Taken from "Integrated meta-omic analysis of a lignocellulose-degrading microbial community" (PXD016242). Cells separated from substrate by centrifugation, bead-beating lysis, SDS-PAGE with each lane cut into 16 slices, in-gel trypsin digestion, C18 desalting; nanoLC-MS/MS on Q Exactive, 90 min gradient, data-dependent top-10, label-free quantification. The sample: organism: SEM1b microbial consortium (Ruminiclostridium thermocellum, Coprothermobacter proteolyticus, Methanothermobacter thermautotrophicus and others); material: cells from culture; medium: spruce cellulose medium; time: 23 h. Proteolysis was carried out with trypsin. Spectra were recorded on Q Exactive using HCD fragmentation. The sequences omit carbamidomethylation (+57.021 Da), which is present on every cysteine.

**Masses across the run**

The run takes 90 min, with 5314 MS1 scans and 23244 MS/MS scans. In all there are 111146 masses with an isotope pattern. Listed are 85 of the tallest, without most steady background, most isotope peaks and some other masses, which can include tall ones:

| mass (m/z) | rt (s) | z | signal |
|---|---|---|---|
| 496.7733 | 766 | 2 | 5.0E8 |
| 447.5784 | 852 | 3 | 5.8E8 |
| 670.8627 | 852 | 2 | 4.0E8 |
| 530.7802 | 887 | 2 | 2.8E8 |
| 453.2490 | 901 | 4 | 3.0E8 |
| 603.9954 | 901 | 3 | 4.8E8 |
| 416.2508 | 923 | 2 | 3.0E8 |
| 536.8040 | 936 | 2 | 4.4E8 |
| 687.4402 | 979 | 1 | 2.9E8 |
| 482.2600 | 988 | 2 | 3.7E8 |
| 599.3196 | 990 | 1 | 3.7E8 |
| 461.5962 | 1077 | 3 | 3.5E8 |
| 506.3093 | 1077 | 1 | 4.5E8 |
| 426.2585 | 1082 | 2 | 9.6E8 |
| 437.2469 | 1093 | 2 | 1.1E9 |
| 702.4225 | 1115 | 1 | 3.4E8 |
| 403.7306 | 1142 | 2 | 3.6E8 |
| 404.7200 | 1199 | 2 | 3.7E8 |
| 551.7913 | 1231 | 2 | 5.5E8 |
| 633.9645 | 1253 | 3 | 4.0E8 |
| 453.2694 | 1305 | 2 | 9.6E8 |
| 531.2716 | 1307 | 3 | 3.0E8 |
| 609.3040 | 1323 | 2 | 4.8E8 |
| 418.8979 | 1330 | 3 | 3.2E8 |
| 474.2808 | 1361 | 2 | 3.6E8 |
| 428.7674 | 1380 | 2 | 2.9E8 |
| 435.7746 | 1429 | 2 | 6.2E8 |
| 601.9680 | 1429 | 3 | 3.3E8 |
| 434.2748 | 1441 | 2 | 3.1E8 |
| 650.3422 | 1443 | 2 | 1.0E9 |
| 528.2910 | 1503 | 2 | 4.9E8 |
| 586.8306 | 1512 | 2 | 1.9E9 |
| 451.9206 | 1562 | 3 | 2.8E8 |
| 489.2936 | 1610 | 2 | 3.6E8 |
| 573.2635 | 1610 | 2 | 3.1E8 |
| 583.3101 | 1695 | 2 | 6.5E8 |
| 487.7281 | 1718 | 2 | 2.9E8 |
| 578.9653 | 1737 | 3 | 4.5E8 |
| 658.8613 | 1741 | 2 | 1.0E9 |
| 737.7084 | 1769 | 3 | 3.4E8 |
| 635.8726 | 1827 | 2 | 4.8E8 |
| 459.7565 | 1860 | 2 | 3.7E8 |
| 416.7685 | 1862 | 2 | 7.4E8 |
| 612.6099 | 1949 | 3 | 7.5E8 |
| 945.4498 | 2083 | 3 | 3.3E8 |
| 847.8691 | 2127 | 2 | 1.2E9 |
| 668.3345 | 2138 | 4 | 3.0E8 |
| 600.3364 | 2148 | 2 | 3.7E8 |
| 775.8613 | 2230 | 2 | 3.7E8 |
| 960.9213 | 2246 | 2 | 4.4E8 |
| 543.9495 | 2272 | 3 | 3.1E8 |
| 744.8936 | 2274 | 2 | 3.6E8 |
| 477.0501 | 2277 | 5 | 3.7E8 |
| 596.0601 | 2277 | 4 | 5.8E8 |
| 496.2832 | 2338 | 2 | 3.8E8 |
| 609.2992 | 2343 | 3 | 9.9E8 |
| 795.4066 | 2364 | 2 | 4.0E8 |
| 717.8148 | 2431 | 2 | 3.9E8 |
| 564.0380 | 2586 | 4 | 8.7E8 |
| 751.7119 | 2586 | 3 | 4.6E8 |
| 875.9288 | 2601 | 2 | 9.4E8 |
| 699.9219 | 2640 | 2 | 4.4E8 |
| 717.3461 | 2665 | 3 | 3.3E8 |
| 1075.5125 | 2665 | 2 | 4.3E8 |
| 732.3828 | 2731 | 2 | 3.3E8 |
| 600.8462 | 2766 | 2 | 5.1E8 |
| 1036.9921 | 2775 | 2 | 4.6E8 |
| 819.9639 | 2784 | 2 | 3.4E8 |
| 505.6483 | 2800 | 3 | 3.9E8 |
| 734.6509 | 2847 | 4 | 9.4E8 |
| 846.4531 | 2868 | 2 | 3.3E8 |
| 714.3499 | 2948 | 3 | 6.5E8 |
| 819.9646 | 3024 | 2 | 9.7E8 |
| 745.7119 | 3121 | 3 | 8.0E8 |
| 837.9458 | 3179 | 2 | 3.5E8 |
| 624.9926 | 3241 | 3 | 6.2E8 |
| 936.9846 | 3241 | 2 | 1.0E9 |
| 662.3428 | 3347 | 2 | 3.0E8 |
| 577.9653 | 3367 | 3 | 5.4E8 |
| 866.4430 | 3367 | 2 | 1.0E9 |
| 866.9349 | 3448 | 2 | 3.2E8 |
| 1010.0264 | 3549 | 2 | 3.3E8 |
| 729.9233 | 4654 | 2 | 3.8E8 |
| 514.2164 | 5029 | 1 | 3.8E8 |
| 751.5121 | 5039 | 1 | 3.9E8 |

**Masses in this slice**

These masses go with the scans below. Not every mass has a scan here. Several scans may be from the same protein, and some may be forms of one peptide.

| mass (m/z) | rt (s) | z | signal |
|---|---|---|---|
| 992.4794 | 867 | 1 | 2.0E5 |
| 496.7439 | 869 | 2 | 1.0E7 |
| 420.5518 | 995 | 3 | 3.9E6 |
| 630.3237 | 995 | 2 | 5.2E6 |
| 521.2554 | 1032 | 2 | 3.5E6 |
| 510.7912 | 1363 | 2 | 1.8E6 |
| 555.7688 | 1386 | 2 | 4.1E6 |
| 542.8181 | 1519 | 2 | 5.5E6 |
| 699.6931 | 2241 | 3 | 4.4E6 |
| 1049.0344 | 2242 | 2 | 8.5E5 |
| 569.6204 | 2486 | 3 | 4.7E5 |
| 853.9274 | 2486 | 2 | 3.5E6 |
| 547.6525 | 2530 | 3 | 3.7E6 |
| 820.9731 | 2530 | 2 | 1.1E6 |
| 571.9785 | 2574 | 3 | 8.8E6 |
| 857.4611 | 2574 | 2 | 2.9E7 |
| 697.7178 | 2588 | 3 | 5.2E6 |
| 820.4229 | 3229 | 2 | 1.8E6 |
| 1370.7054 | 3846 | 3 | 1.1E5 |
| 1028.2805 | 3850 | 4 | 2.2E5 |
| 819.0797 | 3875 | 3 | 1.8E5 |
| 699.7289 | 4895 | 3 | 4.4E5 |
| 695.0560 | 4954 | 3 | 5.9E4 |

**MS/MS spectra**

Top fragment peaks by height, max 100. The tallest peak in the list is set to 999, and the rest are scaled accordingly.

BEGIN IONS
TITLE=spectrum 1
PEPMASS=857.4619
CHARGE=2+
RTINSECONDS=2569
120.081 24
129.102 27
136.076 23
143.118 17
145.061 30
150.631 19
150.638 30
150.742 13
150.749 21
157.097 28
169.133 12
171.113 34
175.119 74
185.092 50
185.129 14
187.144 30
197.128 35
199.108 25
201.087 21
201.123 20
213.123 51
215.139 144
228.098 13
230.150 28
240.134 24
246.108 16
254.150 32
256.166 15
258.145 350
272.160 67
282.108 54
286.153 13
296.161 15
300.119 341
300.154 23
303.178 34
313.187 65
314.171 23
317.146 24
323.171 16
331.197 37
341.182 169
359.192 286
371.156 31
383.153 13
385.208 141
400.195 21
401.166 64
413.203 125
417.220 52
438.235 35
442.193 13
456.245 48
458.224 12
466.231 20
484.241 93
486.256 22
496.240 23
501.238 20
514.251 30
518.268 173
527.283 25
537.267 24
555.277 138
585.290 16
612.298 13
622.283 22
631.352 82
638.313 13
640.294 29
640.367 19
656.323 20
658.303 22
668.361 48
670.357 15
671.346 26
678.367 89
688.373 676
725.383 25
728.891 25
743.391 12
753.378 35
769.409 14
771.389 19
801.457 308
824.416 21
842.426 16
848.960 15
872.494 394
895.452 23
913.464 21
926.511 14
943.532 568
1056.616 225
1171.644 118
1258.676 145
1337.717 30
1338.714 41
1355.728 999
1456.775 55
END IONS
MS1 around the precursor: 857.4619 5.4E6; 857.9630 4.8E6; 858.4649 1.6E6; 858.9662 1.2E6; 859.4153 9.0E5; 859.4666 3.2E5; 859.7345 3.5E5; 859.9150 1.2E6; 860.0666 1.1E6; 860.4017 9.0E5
Peak assignments:
- 175.119: y1
- 254.150: GLT-18 internal
- 256.166: IAA internal
- 272.160: GLT internal
- 286.153: y2-17
- 300.154: DIA internal
- 303.178: y2
- 313.187: AALG internal
- 400.195: y3-17
- 417.220: y3
- 501.238: y4-17
- 518.268: y4
- 631.352: y5
- 640.294: b7-18
- 658.303: b7
- 670.357: y6-18
- 671.346: y6-17
- 688.373: y6
- 743.391: a8
- 753.378: b8-18
- 771.389: b8
- 801.457: y7
- 824.416: b9-18
- 842.426: b9
- 872.494: y8
- 895.452: b10-18
- 913.464: b10
- 926.511: y9-17
- 943.532: y9
- 1056.616: y10
- 1171.644: y11
Possible peptides:
* AGLTAEDIAALGITNQR (65%)
* AGLATEDIAALGITNQR (5%)
Two adjacent residues could be the other way round.

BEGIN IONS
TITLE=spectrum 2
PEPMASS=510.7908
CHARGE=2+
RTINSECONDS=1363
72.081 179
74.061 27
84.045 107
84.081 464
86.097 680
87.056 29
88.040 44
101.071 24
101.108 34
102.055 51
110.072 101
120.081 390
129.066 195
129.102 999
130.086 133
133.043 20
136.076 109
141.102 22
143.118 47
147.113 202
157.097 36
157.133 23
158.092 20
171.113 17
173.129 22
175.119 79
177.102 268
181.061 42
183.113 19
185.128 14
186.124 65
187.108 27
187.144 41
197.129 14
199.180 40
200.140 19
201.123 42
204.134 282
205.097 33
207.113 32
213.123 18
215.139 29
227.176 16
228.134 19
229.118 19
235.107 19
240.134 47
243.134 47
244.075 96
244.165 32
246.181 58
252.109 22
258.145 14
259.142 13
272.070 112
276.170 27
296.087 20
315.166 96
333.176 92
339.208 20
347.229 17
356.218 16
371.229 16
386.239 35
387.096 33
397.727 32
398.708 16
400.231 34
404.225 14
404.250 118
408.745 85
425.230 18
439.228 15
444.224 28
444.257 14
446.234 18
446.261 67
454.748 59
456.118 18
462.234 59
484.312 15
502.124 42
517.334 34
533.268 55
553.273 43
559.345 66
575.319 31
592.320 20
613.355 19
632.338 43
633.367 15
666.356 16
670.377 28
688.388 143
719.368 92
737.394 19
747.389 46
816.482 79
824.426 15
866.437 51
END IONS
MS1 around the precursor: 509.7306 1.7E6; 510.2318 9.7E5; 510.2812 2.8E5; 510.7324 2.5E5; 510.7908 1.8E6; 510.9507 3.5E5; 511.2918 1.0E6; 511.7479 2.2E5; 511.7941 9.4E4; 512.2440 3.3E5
Peak assignments:
- 84.045: immonium E-18
- 84.081: immonium K-17
- 86.097: immonium L/I
- 101.108: immonium K
- 102.055: immonium E
- 120.081: immonium F
- 129.102: y1-18
- 130.086: y1-17
- 147.113: y1
- 177.102: a2
- 186.124: y2-18
- 187.108: y2-17
- 204.134: y2
- 205.097: b2
- 315.166: y3-18
- 333.176: y3
- 356.218: EII internal
- 371.229: KEI internal
- 400.231: y7-17(2+)
- 408.745: y7(2+)
- 444.224: b4-18
- 446.261: y4
- 462.234: b4
- 484.312: KEII internal
- 559.345: y5
- 575.319: b5
- 670.377: y6-18
- 688.388: y6
- 816.482: y7
Possible peptides:
* GFKEIIEGK (99%)
Protein: ATP synthase subunit beta (atpD, A3DIM9, Acetivibrio thermocellus)

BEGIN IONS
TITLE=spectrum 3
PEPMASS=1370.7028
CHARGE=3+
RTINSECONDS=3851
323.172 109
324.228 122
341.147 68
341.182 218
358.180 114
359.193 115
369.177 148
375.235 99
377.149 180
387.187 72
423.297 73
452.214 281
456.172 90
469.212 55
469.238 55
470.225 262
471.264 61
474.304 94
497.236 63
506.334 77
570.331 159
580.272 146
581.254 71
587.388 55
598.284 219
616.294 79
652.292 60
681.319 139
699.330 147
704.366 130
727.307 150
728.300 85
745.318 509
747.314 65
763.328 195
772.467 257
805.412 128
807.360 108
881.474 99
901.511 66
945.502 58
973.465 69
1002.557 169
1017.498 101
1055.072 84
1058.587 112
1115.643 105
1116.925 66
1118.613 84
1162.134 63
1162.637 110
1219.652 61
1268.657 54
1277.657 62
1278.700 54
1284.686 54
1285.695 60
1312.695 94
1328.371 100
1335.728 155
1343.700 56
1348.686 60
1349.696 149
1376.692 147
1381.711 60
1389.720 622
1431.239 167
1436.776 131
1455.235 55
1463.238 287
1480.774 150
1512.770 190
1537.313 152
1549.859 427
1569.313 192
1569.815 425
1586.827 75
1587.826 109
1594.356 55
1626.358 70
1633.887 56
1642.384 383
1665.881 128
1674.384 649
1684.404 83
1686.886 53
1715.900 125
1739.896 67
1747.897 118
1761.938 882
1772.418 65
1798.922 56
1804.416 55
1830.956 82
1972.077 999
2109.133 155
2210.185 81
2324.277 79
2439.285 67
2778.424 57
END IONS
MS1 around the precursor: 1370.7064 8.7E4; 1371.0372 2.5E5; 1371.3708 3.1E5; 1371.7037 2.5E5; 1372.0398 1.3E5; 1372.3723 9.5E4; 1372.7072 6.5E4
Peak assignments:
- 324.228: PIL internal
- 341.147: PQD internal
- 358.180: M(+15.99)PI internal
- 359.193: a4
- 369.177: b4-18
- 375.235: y3
- 377.149: TQM(+15.99) internal
- 387.187: b4
- 423.297: PILV internal
- 456.172: PQDD internal
- 470.225: b5-18
- 471.264: M(+15.99)PIL internal
- 474.304: y4
- 570.331: PILVM(+15.99) internal
- 587.388: y5
- 598.284: b6-18
- 616.294: b6
- 699.330: b7-64
- 745.318: b7-18
- 763.328: b7
- 772.467: y7
- 881.474: y16(2+)
- 901.511: y8
- 973.465: b9
- 1002.557: y9
- 1055.072: y19(2+)
- 1115.643: y10
- 1162.134: y21(2+)
- 1162.637: y21(2+)+i
- 1219.652: y22(2+)
- 1268.657: y23-17(2+)
- 1278.700: y11
- 1335.728: y12
- 1389.720: y25(2+)
- 1431.239: y26-64(2+)
- 1436.776: y13
- 1463.238: y26(2+)
- 1480.774: y27-64(2+)
- 1512.770: y27(2+)
- 1537.313: y28-64(2+)
- 1549.859: y14
- 1569.313: y28(2+)
- 1569.815: y28(2+)+i
- 1642.384: y30-64(2+)
- 1665.881: y30-17(2+)
- 1674.384: y30(2+)
- 1715.900: y31-64(2+)
- 1747.897: y31(2+)
- 1761.938: y16
- 1972.077: y18
- 2109.133: y19
- 2210.185: y20
- 2778.424: y25
Possible peptides:
* EGSITQM(+15.99)PILVM(+15.99)PQDDITHPIPDLTGYITEGQIVLSR (99%)
Protein: A-type ATP synthase subunit B (atpB, O27035, Methanothermobacter thermautotrophicus)

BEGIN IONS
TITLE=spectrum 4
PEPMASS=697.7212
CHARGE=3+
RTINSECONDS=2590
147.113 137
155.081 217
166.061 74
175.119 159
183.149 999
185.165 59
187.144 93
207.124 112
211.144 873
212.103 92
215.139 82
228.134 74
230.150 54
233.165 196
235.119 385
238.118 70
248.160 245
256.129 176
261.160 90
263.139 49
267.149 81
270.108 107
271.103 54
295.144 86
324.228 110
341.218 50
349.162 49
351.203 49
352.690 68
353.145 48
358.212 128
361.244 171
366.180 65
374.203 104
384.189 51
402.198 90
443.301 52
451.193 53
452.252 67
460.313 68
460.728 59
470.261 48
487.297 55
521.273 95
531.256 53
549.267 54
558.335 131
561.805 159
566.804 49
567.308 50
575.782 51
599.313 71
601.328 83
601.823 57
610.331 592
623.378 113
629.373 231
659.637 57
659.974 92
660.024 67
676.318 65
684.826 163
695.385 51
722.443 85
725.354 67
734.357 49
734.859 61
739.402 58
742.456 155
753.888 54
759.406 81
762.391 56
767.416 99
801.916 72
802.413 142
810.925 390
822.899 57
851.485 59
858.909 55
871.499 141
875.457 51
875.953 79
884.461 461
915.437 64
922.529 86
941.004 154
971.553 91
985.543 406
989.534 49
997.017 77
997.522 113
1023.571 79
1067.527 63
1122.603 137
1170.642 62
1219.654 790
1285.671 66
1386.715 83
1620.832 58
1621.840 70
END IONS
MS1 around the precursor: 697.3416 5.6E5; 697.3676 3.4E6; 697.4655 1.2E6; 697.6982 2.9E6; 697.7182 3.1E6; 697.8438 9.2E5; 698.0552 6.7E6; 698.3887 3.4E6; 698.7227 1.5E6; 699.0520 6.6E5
Peak assignments:
- 175.119: y1
- 183.149: a2
- 207.124: PH-28 internal
- 211.144: b2
- 233.165: IF-28 internal
- 235.119: PH internal
- 261.160: IF internal
- 324.228: b3
- 349.162: PHN internal
- 358.212: PIF internal
- 487.297: y4
- 561.805: y10(2+)
- 601.328: y11-18(2+)
- 601.823: b12-18(2+)
- 610.331: y11(2+)
- 629.373: y6
- 660.024: y19(3+)
- 695.385: y13(2+)
- 742.456: y7
- 759.406: b8
- 801.916: y16-18(2+)
- 802.413: y16-17(2+)
- 810.925: y16(2+)
- 871.499: y8
- 875.457: y17-18(2+)
- 875.953: y17-17(2+)
- 884.461: y17(2+)
- 941.004: y18(2+)
- 985.543: y9
- 989.534: y19(2+)
- 1122.603: y10
- 1219.654: y11
- 1620.832: y16
- 1621.840: y16+i
Possible peptides:
* LPIFSGSGLPHNELAAQIAR (99%)
Protein: A-type ATP synthase subunit B (atpB, O27035, Methanothermobacter thermautotrophicus)

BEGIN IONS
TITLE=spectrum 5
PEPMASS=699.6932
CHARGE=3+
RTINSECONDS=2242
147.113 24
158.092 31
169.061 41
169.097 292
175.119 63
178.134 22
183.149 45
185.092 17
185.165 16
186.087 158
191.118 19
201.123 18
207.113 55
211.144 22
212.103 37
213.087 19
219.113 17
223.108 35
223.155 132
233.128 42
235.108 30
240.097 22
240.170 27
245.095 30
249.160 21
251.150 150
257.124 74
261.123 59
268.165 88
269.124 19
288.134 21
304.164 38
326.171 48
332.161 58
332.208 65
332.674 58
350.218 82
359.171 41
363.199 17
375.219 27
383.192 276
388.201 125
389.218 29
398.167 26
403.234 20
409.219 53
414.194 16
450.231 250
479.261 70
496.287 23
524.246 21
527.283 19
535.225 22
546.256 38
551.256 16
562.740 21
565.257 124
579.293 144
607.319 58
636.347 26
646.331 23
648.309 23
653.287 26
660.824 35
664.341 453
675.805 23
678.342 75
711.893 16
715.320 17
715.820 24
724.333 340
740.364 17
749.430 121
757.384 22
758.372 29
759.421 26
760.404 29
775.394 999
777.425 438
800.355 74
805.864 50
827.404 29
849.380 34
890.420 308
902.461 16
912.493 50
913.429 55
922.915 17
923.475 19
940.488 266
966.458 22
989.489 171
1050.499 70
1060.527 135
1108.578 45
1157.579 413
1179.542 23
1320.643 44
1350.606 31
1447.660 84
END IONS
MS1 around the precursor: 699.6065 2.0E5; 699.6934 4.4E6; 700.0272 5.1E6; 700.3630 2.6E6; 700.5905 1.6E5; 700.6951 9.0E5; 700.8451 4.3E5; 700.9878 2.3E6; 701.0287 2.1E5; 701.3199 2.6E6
Peak assignments:
- 158.092: y1-17
- 169.097: PA internal
- 175.119: y1
- 183.149: PL-28 internal
- 185.092: DP-28 internal
- 186.087: QG internal
- 211.144: PL internal
- 213.087: DP internal
- 223.155: a2
- 233.128: YP-28 internal
- 251.150: b2
- 261.123: YP internal
- 268.165: PAV internal
- 304.164: b5(2+)
- 326.171: DPL internal
- 332.161: YPA internal
- 332.208: b3-18
- 332.674: b6(2+)
- 350.218: b3
- 363.199: y3
- 383.192: PAVD internal
- 388.201: y7(2+)
- 389.218: b7(2+)
- 450.231: y4
- 479.261: b4
- 565.257: y5
- 579.293: y11(2+)
- 607.319: b5
- 636.347: a6
- 646.331: b6-18
- 660.824: y12(2+)
- 664.341: b6
- 678.342: y6
- 749.430: a7
- 757.384: y7-18
- 758.372: y7-17
- 759.421: b7-18
- 760.404: b7-17
- 775.394: y7
- 777.425: b7
- 890.420: y8
- 912.493: a8
- 940.488: b8
- 989.489: y9
- 1060.527: y10
- 1108.578: b10
- 1157.579: y11
- 1320.643: y12
Possible peptides:
* HIVEQGIYPAVDPLDSTSR (99%)
Protein: ATP synthase subunit beta (atpD, A3DIM9, Acetivibrio thermocellus)

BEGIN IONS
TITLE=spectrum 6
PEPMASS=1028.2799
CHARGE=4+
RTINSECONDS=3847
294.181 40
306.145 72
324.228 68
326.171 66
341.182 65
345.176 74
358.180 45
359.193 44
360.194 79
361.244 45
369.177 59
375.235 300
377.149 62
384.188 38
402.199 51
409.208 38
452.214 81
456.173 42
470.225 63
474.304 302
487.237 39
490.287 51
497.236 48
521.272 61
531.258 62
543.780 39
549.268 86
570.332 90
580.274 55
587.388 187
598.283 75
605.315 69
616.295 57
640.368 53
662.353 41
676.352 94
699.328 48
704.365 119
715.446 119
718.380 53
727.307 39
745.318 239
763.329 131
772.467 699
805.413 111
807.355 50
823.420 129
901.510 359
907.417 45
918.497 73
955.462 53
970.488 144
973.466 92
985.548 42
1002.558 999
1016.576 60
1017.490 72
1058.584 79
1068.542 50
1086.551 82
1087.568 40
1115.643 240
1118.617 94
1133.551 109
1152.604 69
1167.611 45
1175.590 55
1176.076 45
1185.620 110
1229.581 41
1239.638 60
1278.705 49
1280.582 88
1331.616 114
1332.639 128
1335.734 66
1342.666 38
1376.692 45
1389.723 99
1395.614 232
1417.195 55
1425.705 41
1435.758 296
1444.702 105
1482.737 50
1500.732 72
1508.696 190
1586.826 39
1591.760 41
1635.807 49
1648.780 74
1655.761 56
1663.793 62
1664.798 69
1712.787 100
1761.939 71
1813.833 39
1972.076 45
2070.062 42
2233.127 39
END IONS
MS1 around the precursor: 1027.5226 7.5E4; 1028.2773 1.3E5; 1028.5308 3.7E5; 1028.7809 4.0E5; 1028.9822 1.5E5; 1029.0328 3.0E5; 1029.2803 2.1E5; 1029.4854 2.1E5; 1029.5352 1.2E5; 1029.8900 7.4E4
The same neutral mass as scan 3, in a different charge state and at about the same time. Recurring here: scan 3's y8, y9, y10, y11, y12, y16, y18 and y25(2+).
Peak assignments:
- 324.228: PIL internal
- 326.171: IPD internal
- 358.180: M(+15.99)PI internal
- 359.193: GSIT internal
- 360.194: LVM(+15.99) internal
- 369.177: b4-18
- 375.235: y3
- 377.149: TQM(+15.99) internal
- 456.173: PQDD internal
- 470.225: b5-18
- 474.304: y4
- 570.332: PILVM(+15.99) internal
- 587.388: y5
- 598.283: b6-18
- 616.295: b6
- 699.328: b7-64
- 715.446: y6
- 745.318: b7-18
- 763.329: b7
- 772.467: y7
- 901.510: y8
- 955.462: b9-18
- 973.466: b9
- 1002.558: y9
- 1068.542: b10-18
- 1086.551: b10
- 1115.643: y10
- 1167.611: b11-18
- 1185.620: b11
- 1278.705: y11
- 1335.734: y12
- 1389.723: y25(2+)
- 1655.761: b15-17
- 1761.939: y16
- 1972.076: y18
Possible peptides:
* EGSITQM(+15.99)PILVM(+15.99)PQDDITHPIPDLTGYITEGQIVLSR (99%)
Protein: A-type ATP synthase subunit B (atpB, O27035, Methanothermobacter thermautotrophicus)

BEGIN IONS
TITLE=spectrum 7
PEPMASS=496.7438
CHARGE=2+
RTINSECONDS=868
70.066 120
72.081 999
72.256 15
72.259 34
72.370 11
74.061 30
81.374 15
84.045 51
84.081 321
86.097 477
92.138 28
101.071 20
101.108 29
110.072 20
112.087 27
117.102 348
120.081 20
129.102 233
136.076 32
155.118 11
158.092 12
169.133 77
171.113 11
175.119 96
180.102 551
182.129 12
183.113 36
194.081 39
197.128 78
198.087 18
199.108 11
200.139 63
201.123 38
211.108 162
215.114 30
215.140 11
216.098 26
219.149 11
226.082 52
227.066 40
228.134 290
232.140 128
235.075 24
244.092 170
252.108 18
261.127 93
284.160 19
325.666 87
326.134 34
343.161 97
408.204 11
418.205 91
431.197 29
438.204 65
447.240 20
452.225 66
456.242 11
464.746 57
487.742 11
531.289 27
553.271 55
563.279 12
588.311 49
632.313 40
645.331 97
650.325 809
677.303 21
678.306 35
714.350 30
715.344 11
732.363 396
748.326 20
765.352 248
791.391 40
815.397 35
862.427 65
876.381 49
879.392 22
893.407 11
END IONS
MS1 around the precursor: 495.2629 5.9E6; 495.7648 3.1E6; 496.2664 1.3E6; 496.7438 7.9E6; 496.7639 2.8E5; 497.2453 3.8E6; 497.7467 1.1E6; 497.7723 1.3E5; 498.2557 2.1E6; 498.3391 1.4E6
Peak assignments:
- 84.045: immonium E-18
- 86.097: immonium L/I
- 112.087: immonium R-17
- 158.092: y1-17
- 175.119: y1
- 197.128: b2-64
- 215.114: y2-17
- 226.082: GEG-18 internal
- 228.134: GGI internal
- 232.140: y2
- 244.092: GEG internal
- 261.127: b2
- 284.160: b3-64
- 418.205: y4
- 431.197: y9-18(2+)
- 464.746: precursor-64(2+)
- 487.742: precursor-18(2+)
- 531.289: y5
- 588.311: y6
- 632.313: b7
- 645.331: y7
- 714.350: y8-18
- 715.344: y8-17
- 732.363: y8
- 815.397: y9-64
- 879.392: y9
Possible peptides:
* LM(+15.99)SGGIGEGR (99%)
Protein: A-type ATP synthase subunit B (atpB, O27035, Methanothermobacter thermautotrophicus)

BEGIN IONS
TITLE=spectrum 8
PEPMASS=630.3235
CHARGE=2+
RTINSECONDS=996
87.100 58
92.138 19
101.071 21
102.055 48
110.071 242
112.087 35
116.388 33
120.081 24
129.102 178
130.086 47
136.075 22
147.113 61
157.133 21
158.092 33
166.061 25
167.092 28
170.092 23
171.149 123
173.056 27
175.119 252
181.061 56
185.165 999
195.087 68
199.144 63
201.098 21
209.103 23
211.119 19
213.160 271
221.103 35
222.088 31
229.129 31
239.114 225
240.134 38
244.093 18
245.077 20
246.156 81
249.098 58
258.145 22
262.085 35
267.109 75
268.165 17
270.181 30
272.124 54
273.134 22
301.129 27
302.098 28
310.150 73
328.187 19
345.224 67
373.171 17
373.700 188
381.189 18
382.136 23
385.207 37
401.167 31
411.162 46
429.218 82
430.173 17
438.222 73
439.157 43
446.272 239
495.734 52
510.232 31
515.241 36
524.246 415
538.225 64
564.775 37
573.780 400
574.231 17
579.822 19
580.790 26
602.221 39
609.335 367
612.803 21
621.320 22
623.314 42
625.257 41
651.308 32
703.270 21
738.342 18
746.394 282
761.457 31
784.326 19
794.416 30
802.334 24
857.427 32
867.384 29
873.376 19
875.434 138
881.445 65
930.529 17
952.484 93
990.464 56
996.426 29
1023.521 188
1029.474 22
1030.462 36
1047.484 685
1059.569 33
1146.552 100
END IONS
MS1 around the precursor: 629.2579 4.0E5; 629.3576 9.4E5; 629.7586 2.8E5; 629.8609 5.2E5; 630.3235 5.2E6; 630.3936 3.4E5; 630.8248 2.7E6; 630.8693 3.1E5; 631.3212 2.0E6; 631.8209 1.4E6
Peak assignments:
- 102.055: immonium E
- 110.071: immonium H
- 112.087: immonium R-17
- 136.075: immonium Y
- 158.092: y1-17
- 173.056: GD internal
- 175.119: y1
- 185.165: a2
- 213.160: b2
- 229.129: y2-17
- 245.077: DE internal
- 246.156: y2
- 249.098: EH-18 internal
- 267.109: EH internal
- 270.181: b3
- 272.124: VGD internal
- 273.134: HY-28 internal
- 301.129: HY internal
- 302.098: GDE internal
- 345.224: y3
- 373.700: y6(2+)
- 382.136: DEH internal
- 385.207: b4
- 401.167: VGDE internal
- 429.218: y7-18(2+)
- 430.173: EHY internal
- 438.222: y7(2+)
- 439.157: GDEH internal
- 446.272: y4
- 495.734: y8(2+)
- 515.241: y9-18(2+)
- 524.246: y9(2+)
- 564.775: y10-18(2+)
- 573.780: y10(2+)
- 609.335: y5
- 621.320: precursor-18(2+)
- 623.314: a6
- 651.308: b6
- 746.394: y6
- 857.427: y7-18
- 875.434: y7
- 990.464: y8
- 1029.474: y9-18
- 1030.462: y9-17
- 1047.484: y9
- 1146.552: y10
Possible peptides:
* IVGDEHYTVAR (99%)
Protein: ATP synthase subunit beta (atpD, A3DIM9, Acetivibrio thermocellus)
Likely interfering peptide: THAASGITNFSR [z=2] - b2 239.114, b3 310.150, b4 381.189, y7 794.416, y8 881.445, y9 952.484, y10 1023.521

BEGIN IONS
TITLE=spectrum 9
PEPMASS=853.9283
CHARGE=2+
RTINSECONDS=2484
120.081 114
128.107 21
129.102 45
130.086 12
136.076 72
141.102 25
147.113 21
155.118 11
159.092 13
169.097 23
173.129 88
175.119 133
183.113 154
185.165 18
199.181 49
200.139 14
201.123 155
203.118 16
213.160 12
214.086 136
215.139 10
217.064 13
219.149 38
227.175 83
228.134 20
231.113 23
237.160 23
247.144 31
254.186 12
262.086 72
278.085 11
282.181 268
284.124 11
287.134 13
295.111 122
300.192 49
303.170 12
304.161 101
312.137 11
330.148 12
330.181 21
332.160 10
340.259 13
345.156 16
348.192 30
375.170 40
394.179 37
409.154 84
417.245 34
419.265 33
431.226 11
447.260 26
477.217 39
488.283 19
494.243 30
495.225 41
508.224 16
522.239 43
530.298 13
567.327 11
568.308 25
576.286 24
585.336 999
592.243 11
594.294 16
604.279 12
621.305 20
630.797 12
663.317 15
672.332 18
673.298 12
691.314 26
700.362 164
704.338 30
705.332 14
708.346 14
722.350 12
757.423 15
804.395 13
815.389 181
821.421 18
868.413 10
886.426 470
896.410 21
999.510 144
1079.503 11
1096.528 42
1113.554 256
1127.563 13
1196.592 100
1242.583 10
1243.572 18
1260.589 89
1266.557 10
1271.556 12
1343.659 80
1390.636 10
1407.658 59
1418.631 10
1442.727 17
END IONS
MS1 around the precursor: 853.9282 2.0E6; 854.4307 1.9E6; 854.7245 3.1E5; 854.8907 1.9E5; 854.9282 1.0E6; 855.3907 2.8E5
Peak assignments:
- 120.081: immonium F
- 141.102: PA-28 internal
- 169.097: PA internal
- 173.129: a2
- 175.119: y1
- 183.113: b2-18
- 200.139: NL-28 internal
- 201.123: b2
- 219.149: VF-28 internal
- 228.134: NL internal
- 247.144: VF internal
- 262.086: M(+15.99)N internal
- 282.181: b3-18
- 284.124: DPA internal
- 287.134: y2-17
- 295.111: FM(+15.99) internal
- 300.192: b3
- 304.161: y2
- 330.181: TVF-18 internal
- 348.192: TVF internal
- 375.170: M(+15.99)NL internal
- 394.179: VFM(+15.99) internal
- 409.154: FM(+15.99)N internal
- 417.245: y3
- 419.265: a4
- 447.260: b4
- 488.283: y4
- 495.225: TVFM(+15.99) internal
- 508.224: VFM(+15.99)N internal
- 522.239: FM(+15.99)NL internal
- 530.298: b5-64
- 567.327: y5-18
- 568.308: y5-17
- 576.286: b5-18
- 585.336: y5
- 594.294: b5
- 630.797: y11(2+)
- 672.332: y12-64(2+)
- 691.314: b6-17
- 700.362: y6
- 704.338: y12(2+)
- 757.423: b7-64
- 804.395: y14(2+)
- 815.389: y7
- 821.421: b7
- 868.413: y8-18
- 886.426: y8
- 999.510: y9
- 1096.528: y10-17
- 1113.554: y10
- 1196.592: y11-64
- 1242.583: y11-18
- 1243.572: y11-17
- 1260.589: y11
- 1343.659: y12-64
- 1390.636: y12-17
- 1407.658: y12
- 1442.727: y13-64
Possible peptides:
* VTVFM(+15.99)NLADDPAIER (99%)
Protein: A-type ATP synthase subunit B (atpB, O27035, Methanothermobacter thermautotrophicus)

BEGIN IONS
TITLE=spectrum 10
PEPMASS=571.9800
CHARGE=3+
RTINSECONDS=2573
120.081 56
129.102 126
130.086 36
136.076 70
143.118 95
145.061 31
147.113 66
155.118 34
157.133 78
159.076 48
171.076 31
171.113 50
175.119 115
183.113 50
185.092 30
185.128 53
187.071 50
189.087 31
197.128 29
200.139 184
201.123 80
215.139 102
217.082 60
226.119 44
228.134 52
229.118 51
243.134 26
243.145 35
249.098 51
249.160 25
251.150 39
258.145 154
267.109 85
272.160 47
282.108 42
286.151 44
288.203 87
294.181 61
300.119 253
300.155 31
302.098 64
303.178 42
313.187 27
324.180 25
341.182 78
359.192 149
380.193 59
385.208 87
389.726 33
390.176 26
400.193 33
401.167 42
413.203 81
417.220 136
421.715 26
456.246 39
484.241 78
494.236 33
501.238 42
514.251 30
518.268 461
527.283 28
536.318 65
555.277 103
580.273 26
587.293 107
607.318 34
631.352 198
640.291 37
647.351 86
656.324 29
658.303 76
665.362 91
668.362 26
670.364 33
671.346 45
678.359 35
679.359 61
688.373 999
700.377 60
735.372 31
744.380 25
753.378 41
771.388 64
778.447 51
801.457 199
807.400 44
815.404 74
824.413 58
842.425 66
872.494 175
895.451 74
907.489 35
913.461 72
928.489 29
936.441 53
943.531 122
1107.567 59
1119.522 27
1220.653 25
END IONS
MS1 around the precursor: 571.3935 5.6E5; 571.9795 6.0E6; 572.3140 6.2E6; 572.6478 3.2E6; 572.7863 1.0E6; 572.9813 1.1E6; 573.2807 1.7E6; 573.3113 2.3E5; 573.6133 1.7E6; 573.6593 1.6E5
Peak assignments:
- 143.118: GL-28 internal
- 157.133: IA-28 internal
- 171.113: GL internal
- 175.119: y1
- 185.128: IA internal
- 197.128: LT-18 internal
- 201.123: DI-28 internal
- 215.139: LT internal
- 229.118: DI internal
- 272.160: GLT internal
- 286.151: y2-17
- 300.155: DIA internal
- 303.178: y2
- 313.187: AALG internal
- 400.193: y3-17
- 417.220: y3
- 501.238: y4-17
- 518.268: y4
- 631.352: y5
- 640.291: b7-18
- 658.303: b7
- 670.364: y6-18
- 671.346: y6-17
- 688.373: y6
- 753.378: b8-18
- 771.388: b8
- 801.457: y7
- 824.413: b9-18
- 842.425: b9
- 872.494: y8
- 895.451: b10-18
- 913.461: b10
- 943.531: y9
Possible peptides:
* AGLTAEDIAALGITNQR (75%)

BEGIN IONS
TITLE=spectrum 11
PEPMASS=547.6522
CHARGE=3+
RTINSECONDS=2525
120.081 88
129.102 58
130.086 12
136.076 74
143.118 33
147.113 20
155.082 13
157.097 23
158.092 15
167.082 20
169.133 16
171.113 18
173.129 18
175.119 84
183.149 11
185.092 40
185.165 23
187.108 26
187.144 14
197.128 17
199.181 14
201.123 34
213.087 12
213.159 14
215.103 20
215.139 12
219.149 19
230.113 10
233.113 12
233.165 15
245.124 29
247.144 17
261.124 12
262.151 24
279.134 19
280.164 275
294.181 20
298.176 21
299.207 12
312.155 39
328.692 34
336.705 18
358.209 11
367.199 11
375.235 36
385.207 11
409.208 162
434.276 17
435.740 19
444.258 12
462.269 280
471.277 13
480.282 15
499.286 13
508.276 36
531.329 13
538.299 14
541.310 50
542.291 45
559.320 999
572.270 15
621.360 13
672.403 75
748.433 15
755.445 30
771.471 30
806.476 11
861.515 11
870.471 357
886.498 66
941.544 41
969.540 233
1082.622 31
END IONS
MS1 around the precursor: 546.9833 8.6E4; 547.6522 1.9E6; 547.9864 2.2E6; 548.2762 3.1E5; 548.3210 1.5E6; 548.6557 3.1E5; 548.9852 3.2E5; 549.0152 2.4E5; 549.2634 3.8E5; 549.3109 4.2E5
Peak assignments:
- 136.076: immonium Y
- 143.118: GI-28 internal
- 157.097: PS-28 internal
- 158.092: y1-17
- 167.082: PS-18 internal
- 169.133: PV-28 internal
- 171.113: GI internal
- 173.129: SL-28 internal
- 175.119: y1
- 185.092: PS internal
- 185.165: VL-28 internal
- 187.108: VD-28 internal
- 197.128: PV internal
- 201.123: SL internal
- 213.159: VL internal
- 215.103: VD internal
- 245.124: y2-17
- 261.124: YP internal
- 262.151: y2
- 280.164: b5(2+)
- 294.181: PPV internal
- 298.176: LPS internal
- 299.207: b3
- 312.155: PVD internal
- 328.692: b6(2+)
- 336.705: y6(2+)
- 358.209: y3-17
- 375.235: y3
- 385.207: PSLS internal
- 409.208: PPVD internal
- 434.276: a4
- 435.740: b8(2+)
- 444.258: b4-18
- 462.269: b4
- 508.276: PPVDV internal
- 531.329: a5
- 541.310: b5-18
- 559.320: b5
- 621.360: PPVDVL internal
- 672.403: y6
- 755.445: b7
- 771.471: y7
- 870.471: b8
- 886.498: y8
- 941.544: a9
- 969.540: b9
- 1082.622: b10
Possible peptides:
* KGIYPPVDVLPSLSR (99%)
Protein: A-type ATP synthase subunit B (atpB, O27035, Methanothermobacter thermautotrophicus)

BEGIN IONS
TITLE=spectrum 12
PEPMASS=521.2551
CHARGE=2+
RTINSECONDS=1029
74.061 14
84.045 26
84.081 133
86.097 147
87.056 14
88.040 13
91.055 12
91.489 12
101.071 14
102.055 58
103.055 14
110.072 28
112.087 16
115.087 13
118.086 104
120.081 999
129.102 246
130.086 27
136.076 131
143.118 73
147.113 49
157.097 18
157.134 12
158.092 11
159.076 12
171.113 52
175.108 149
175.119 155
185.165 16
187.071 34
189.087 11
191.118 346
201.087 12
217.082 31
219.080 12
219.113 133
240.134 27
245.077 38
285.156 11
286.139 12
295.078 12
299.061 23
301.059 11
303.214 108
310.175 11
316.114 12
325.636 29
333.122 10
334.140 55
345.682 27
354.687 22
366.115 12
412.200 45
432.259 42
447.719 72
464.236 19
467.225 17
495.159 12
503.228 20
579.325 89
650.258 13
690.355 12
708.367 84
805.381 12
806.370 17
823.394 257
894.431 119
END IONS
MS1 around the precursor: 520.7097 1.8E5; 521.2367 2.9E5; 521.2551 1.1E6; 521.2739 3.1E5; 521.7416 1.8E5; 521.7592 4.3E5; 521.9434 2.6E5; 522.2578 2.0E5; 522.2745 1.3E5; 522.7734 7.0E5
Peak assignments:
- 84.045: immonium E-18
- 84.081: immonium K-17
- 88.040: immonium D
- 102.055: immonium E
- 112.087: immonium R-17
- 120.081: immonium F
- 158.092: y1-17
- 159.076: AD-28 internal
- 175.119: y1
- 187.071: AD internal
- 191.118: a2
- 217.082: DE-28 internal
- 219.113: b2
- 245.077: DE internal
- 303.214: y2
- 316.114: ADE internal
- 334.140: b3
- 345.682: y5-18(2+)
- 354.687: y5(2+)
- 412.200: y6(2+)
- 432.259: y3
- 447.719: y7(2+)
- 579.325: y4
- 690.355: y5-18
- 708.367: y5
- 805.381: y6-18
- 806.370: y6-17
- 823.394: y6
- 894.431: y7
Possible peptides:
* FADEFEKR (99%)
Protein: A-type ATP synthase subunit B (atpB, O27035, Methanothermobacter thermautotrophicus)

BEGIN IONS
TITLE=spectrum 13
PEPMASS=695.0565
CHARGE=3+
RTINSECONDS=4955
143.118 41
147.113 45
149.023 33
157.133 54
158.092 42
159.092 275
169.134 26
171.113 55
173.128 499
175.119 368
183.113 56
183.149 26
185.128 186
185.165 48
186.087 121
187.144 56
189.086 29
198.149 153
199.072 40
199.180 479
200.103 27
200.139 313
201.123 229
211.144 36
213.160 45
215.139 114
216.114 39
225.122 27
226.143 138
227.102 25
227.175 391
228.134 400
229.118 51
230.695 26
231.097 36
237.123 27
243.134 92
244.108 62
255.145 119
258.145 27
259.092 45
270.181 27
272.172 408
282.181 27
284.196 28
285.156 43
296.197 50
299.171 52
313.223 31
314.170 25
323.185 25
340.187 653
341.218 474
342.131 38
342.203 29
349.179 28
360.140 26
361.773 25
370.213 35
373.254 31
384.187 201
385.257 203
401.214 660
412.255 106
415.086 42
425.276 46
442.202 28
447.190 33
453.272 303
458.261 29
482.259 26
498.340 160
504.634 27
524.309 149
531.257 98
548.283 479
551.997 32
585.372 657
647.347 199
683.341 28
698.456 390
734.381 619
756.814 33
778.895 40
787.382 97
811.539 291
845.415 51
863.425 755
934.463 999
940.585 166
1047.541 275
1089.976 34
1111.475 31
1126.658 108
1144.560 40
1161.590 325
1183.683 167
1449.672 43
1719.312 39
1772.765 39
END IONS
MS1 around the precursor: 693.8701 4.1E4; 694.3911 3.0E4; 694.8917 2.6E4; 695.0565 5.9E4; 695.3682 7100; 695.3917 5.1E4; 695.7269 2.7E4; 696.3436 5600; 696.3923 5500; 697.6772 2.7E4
Peak assignments:
- 158.092: y1-17
- 159.092: immonium W
- 173.128: a2
- 175.119: y1
- 183.113: b2-18
- 201.123: b2
- 255.145: y2-17
- 272.172: y2
- 285.156: NLG internal
- 341.218: y6-17(2+)
- 342.131: EET-18 internal
- 360.140: EET internal
- 385.257: y3
- 498.340: y4
- 585.372: y5
- 698.456: y6
- 787.382: b7
- 811.539: y7
- 940.585: y8
- 1126.658: y9
- 1183.683: y10
Possible peptides:
* SIEETLNLGWELLSLLPR (99%)
Protein: A-type ATP synthase subunit B (atpB, O27035, Methanothermobacter thermautotrophicus)

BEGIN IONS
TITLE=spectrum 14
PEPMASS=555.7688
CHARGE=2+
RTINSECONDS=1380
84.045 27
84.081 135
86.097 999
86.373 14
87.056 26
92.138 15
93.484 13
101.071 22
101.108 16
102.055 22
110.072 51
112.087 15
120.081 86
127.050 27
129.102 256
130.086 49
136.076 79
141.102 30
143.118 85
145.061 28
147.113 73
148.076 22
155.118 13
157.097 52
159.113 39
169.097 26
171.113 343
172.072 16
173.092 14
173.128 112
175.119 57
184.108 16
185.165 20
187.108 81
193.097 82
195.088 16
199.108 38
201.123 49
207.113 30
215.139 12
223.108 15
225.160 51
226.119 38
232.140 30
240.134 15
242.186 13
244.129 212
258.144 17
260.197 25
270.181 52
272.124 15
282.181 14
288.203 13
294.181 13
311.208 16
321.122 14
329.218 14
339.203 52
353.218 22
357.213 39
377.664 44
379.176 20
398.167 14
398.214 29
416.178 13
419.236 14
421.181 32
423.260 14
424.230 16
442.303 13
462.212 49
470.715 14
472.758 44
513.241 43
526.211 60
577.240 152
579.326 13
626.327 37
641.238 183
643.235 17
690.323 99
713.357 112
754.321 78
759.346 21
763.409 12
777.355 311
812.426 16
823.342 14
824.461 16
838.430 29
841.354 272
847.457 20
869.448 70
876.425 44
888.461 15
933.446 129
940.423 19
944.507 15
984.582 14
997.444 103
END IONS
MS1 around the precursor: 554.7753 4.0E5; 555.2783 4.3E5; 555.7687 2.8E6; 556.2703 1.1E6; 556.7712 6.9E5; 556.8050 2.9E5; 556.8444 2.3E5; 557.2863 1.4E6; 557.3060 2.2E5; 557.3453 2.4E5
Peak assignments:
- 86.097: immonium L/I
- 112.087: immonium R-17
- 129.102: GV-28 internal
- 143.118: a2
- 157.097: GV internal
- 159.113: VS-28 internal
- 169.097: VS-18 internal
- 171.113: b2
- 173.128: SL-28 internal
- 175.119: y1
- 187.108: VS internal
- 201.123: SL internal
- 226.119: GVS-18 internal
- 232.140: y2
- 242.186: a3
- 244.129: GVS internal
- 270.181: b3
- 321.122: y5(2+)
- 329.218: a4
- 339.203: b4-18
- 357.213: b4
- 377.664: y6(2+)
- 379.176: y3
- 421.181: y7(2+)
- 462.212: y4-64
- 470.715: y8(2+)
- 526.211: y4
- 577.240: y5-64
- 641.238: y5
- 690.323: y6-64
- 754.321: y6
- 777.355: y7-64
- 823.342: y7-18
- 841.354: y7
- 876.425: y8-64
- 933.446: y9-64
- 940.423: y8
- 997.444: y9
Possible peptides:
* IGVSLDM(+15.99)M(+15.99)GR (99%)
Protein: A-type ATP synthase subunit B (atpB, O27035, Methanothermobacter thermautotrophicus)

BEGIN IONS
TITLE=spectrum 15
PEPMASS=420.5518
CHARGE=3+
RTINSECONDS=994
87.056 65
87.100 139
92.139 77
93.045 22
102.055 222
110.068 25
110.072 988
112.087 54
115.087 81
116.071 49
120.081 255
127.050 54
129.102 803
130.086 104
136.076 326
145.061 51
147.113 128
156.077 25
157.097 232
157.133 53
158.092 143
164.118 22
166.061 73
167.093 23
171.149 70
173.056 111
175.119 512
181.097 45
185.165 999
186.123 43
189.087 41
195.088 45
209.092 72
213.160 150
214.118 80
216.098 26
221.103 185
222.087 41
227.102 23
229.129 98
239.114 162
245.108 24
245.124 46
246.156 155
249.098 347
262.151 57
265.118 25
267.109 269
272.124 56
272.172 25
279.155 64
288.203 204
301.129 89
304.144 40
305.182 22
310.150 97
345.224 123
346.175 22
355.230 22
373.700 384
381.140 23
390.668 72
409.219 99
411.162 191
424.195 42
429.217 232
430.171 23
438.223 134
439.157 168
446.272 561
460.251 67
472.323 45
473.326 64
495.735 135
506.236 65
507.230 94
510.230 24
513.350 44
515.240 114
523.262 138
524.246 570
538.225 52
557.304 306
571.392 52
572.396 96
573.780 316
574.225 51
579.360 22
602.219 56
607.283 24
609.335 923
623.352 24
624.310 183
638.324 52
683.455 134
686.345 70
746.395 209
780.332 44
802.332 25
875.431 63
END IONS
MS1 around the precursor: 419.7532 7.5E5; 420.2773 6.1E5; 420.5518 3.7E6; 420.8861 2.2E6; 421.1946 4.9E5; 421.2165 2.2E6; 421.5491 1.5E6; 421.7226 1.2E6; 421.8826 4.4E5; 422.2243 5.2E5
Same neutral mass as scan 8, at another charge and at about the same time. Recurring here: scan 8's y5, y6, y6(2+), y7, y7(2+), y8(2+), y9(2+) and y10(2+).
Peak assignments:
- 102.055: immonium E
- 110.072: immonium H
- 112.087: immonium R-17
- 129.102: VG-28 internal
- 136.076: immonium Y
- 145.061: GD-28 internal
- 157.097: VG internal
- 158.092: y1-17
- 173.056: GD internal
- 175.119: y1
- 185.165: a2
- 213.160: b2
- 229.129: y2-17
- 246.156: y2
- 249.098: EH-18 internal
- 265.118: YT internal
- 267.109: EH internal
- 272.124: VGD internal
- 301.129: HY internal
- 345.224: y3
- 373.700: y6(2+)
- 429.217: y7-18(2+)
- 430.171: EHY internal
- 438.223: y7(2+)
- 439.157: GDEH internal
- 446.272: y4
- 495.735: y8(2+)
- 515.240: y9-18(2+)
- 524.246: y9(2+)
- 573.780: y10(2+)
- 609.335: y5
- 746.395: y6
- 875.431: y7
Possible peptides:
* IVGDEHYTVAR (99%)
Protein: ATP synthase subunit beta (atpD, A3DIM9, Acetivibrio thermocellus)
Likely interfering peptide: THAASGITNFSR [z=3] - b2 239.114, y2 262.151, b3 310.150, y3 409.219, y4 523.262, y5 624.310, b7 638.324

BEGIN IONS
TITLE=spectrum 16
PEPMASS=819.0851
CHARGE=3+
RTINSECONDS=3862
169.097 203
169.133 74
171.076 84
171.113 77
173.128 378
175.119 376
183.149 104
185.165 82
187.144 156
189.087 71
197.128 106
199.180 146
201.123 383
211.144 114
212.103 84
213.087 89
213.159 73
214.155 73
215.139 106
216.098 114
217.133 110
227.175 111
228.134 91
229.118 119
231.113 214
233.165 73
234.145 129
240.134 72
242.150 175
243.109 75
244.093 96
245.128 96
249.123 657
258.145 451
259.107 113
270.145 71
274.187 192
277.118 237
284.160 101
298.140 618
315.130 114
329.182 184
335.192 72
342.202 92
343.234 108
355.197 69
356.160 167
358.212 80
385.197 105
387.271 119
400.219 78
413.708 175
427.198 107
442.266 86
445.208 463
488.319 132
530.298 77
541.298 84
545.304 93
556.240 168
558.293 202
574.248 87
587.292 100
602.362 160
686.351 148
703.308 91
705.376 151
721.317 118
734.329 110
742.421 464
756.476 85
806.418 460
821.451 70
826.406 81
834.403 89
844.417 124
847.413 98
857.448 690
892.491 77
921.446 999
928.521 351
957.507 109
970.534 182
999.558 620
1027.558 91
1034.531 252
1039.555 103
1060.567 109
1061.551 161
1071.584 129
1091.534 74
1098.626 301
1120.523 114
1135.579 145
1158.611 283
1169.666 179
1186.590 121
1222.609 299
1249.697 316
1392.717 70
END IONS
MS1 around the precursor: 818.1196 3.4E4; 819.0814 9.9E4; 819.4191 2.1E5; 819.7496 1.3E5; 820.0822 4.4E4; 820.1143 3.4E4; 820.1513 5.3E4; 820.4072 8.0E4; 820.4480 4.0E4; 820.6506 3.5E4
Peak assignments:
- 175.119: y1
- 240.134: GIS-18 internal
- 249.123: a2
- 258.145: GIS internal
- 259.107: b2-18
- 274.187: y2
- 277.118: b2
- 298.140: PAE internal
- 329.182: NTL internal
- 356.160: b3-18
- 387.271: y3
- 400.219: IQTG internal
- 427.198: b4-18
- 445.208: b4
- 488.319: y4
- 556.240: b5-18
- 558.293: PAEFI internal
- 574.248: b5
- 602.362: y5
- 686.351: PAEFIQ internal
- 703.308: b6-18
- 721.317: b6
- 742.421: y7-64
- 806.418: y7
- 834.403: b7
- 857.448: y8-64
- 921.446: y8
- 970.534: y9-64
- 1034.531: y9
- 1071.584: y10-64
- 1120.523: b10
- 1135.579: y10
- 1158.611: y11-64
- 1222.609: y11
- 1392.717: y13
Possible peptides:
* EFPAEFIQTGISTIDGM(+15.99)NTLVR (90%)
Protein: A-type ATP synthase subunit B (atpB, O27035, Methanothermobacter thermautotrophicus)

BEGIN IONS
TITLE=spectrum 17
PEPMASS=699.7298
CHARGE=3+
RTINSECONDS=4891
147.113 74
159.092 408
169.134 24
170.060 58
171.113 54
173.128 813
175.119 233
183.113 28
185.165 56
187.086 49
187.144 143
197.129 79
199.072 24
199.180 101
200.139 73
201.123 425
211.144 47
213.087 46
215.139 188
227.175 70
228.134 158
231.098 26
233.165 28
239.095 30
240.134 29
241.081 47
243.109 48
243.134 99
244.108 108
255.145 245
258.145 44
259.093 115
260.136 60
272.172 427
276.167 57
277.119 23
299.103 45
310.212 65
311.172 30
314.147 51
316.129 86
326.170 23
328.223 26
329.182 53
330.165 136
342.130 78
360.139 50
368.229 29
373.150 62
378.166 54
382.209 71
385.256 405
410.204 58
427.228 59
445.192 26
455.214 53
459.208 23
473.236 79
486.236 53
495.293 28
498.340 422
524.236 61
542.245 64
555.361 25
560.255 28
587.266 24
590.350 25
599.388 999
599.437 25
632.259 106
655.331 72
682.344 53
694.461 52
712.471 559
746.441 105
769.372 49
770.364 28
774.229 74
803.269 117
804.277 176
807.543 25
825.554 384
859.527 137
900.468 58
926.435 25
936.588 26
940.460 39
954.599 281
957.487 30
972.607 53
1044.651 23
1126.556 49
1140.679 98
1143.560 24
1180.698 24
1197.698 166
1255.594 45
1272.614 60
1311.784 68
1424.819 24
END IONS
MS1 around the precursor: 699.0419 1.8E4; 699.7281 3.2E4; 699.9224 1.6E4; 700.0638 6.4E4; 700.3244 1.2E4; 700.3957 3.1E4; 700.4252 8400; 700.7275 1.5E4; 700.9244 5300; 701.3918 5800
Peak assignments: none
Possible peptides: unassigned

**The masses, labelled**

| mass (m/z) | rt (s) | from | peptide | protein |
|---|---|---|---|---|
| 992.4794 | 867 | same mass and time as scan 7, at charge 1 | LM(+15.99)SGGIGEGR | atpB |
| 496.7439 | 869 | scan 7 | LM(+15.99)SGGIGEGR | atpB |
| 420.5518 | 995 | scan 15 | IVGDEHYTVAR | atpD |
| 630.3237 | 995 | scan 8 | IVGDEHYTVAR | atpD |
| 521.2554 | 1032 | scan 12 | FADEFEKR | atpB |
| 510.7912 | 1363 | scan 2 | GFKEIIEGK | atpD |
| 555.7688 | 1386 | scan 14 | IGVSLDM(+15.99)M(+15.99)GR | atpB |
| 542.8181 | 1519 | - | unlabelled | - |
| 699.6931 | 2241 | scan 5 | HIVEQGIYPAVDPLDSTSR | atpD |
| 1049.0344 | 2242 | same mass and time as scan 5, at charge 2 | HIVEQGIYPAVDPLDSTSR | atpD |
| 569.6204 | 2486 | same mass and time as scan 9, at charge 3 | VTVFM(+15.99)NLADDPAIER | atpB |
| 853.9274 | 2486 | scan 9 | VTVFM(+15.99)NLADDPAIER | atpB |
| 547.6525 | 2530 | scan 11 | KGIYPPVDVLPSLSR | atpB |
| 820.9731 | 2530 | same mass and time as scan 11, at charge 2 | KGIYPPVDVLPSLSR | atpB |
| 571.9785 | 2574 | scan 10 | AGLTAEDIAALGITNQR (uncertain) | - |
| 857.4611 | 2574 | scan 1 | AGLTAEDIAALGITNQR (uncertain) | - |
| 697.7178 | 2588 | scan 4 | LPIFSGSGLPHNELAAQIAR | atpB |
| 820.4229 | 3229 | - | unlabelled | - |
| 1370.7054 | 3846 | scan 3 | EGSITQM(+15.99)PILVM(+15.99)PQDDITHPIPDLTGYITEGQIVLSR | atpB |
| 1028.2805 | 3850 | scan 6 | EGSITQM(+15.99)PILVM(+15.99)PQDDITHPIPDLTGYITEGQIVLSR | atpB |
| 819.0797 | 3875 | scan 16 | EFPAEFIQTGISTIDGM(+15.99)NTLVR | atpB |
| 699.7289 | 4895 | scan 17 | unlabelled | - |
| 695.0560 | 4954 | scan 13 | SIEETLNLGWELLSLLPR | atpB |

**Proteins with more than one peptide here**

- Scans 2, 5, 8 and 15: 3 peptides of ATP synthase subunit beta (atpD, A3DIM9, Acetivibrio thermocellus). These scans cover residues 329-347, 353-363 and 431-439 of its 464 residues.
- Scans 3, 4, 6, 7, 9, 11, 12, 13, 14 and 16: 9 peptides of A-type ATP synthase subunit B (atpB, O27035, Methanothermobacter thermautotrophicus). These scans cover residues 84-93, 127-148, 152-171, 212-226, 300-336, 341-365, 409-416 and 427-444 of its 463 residues.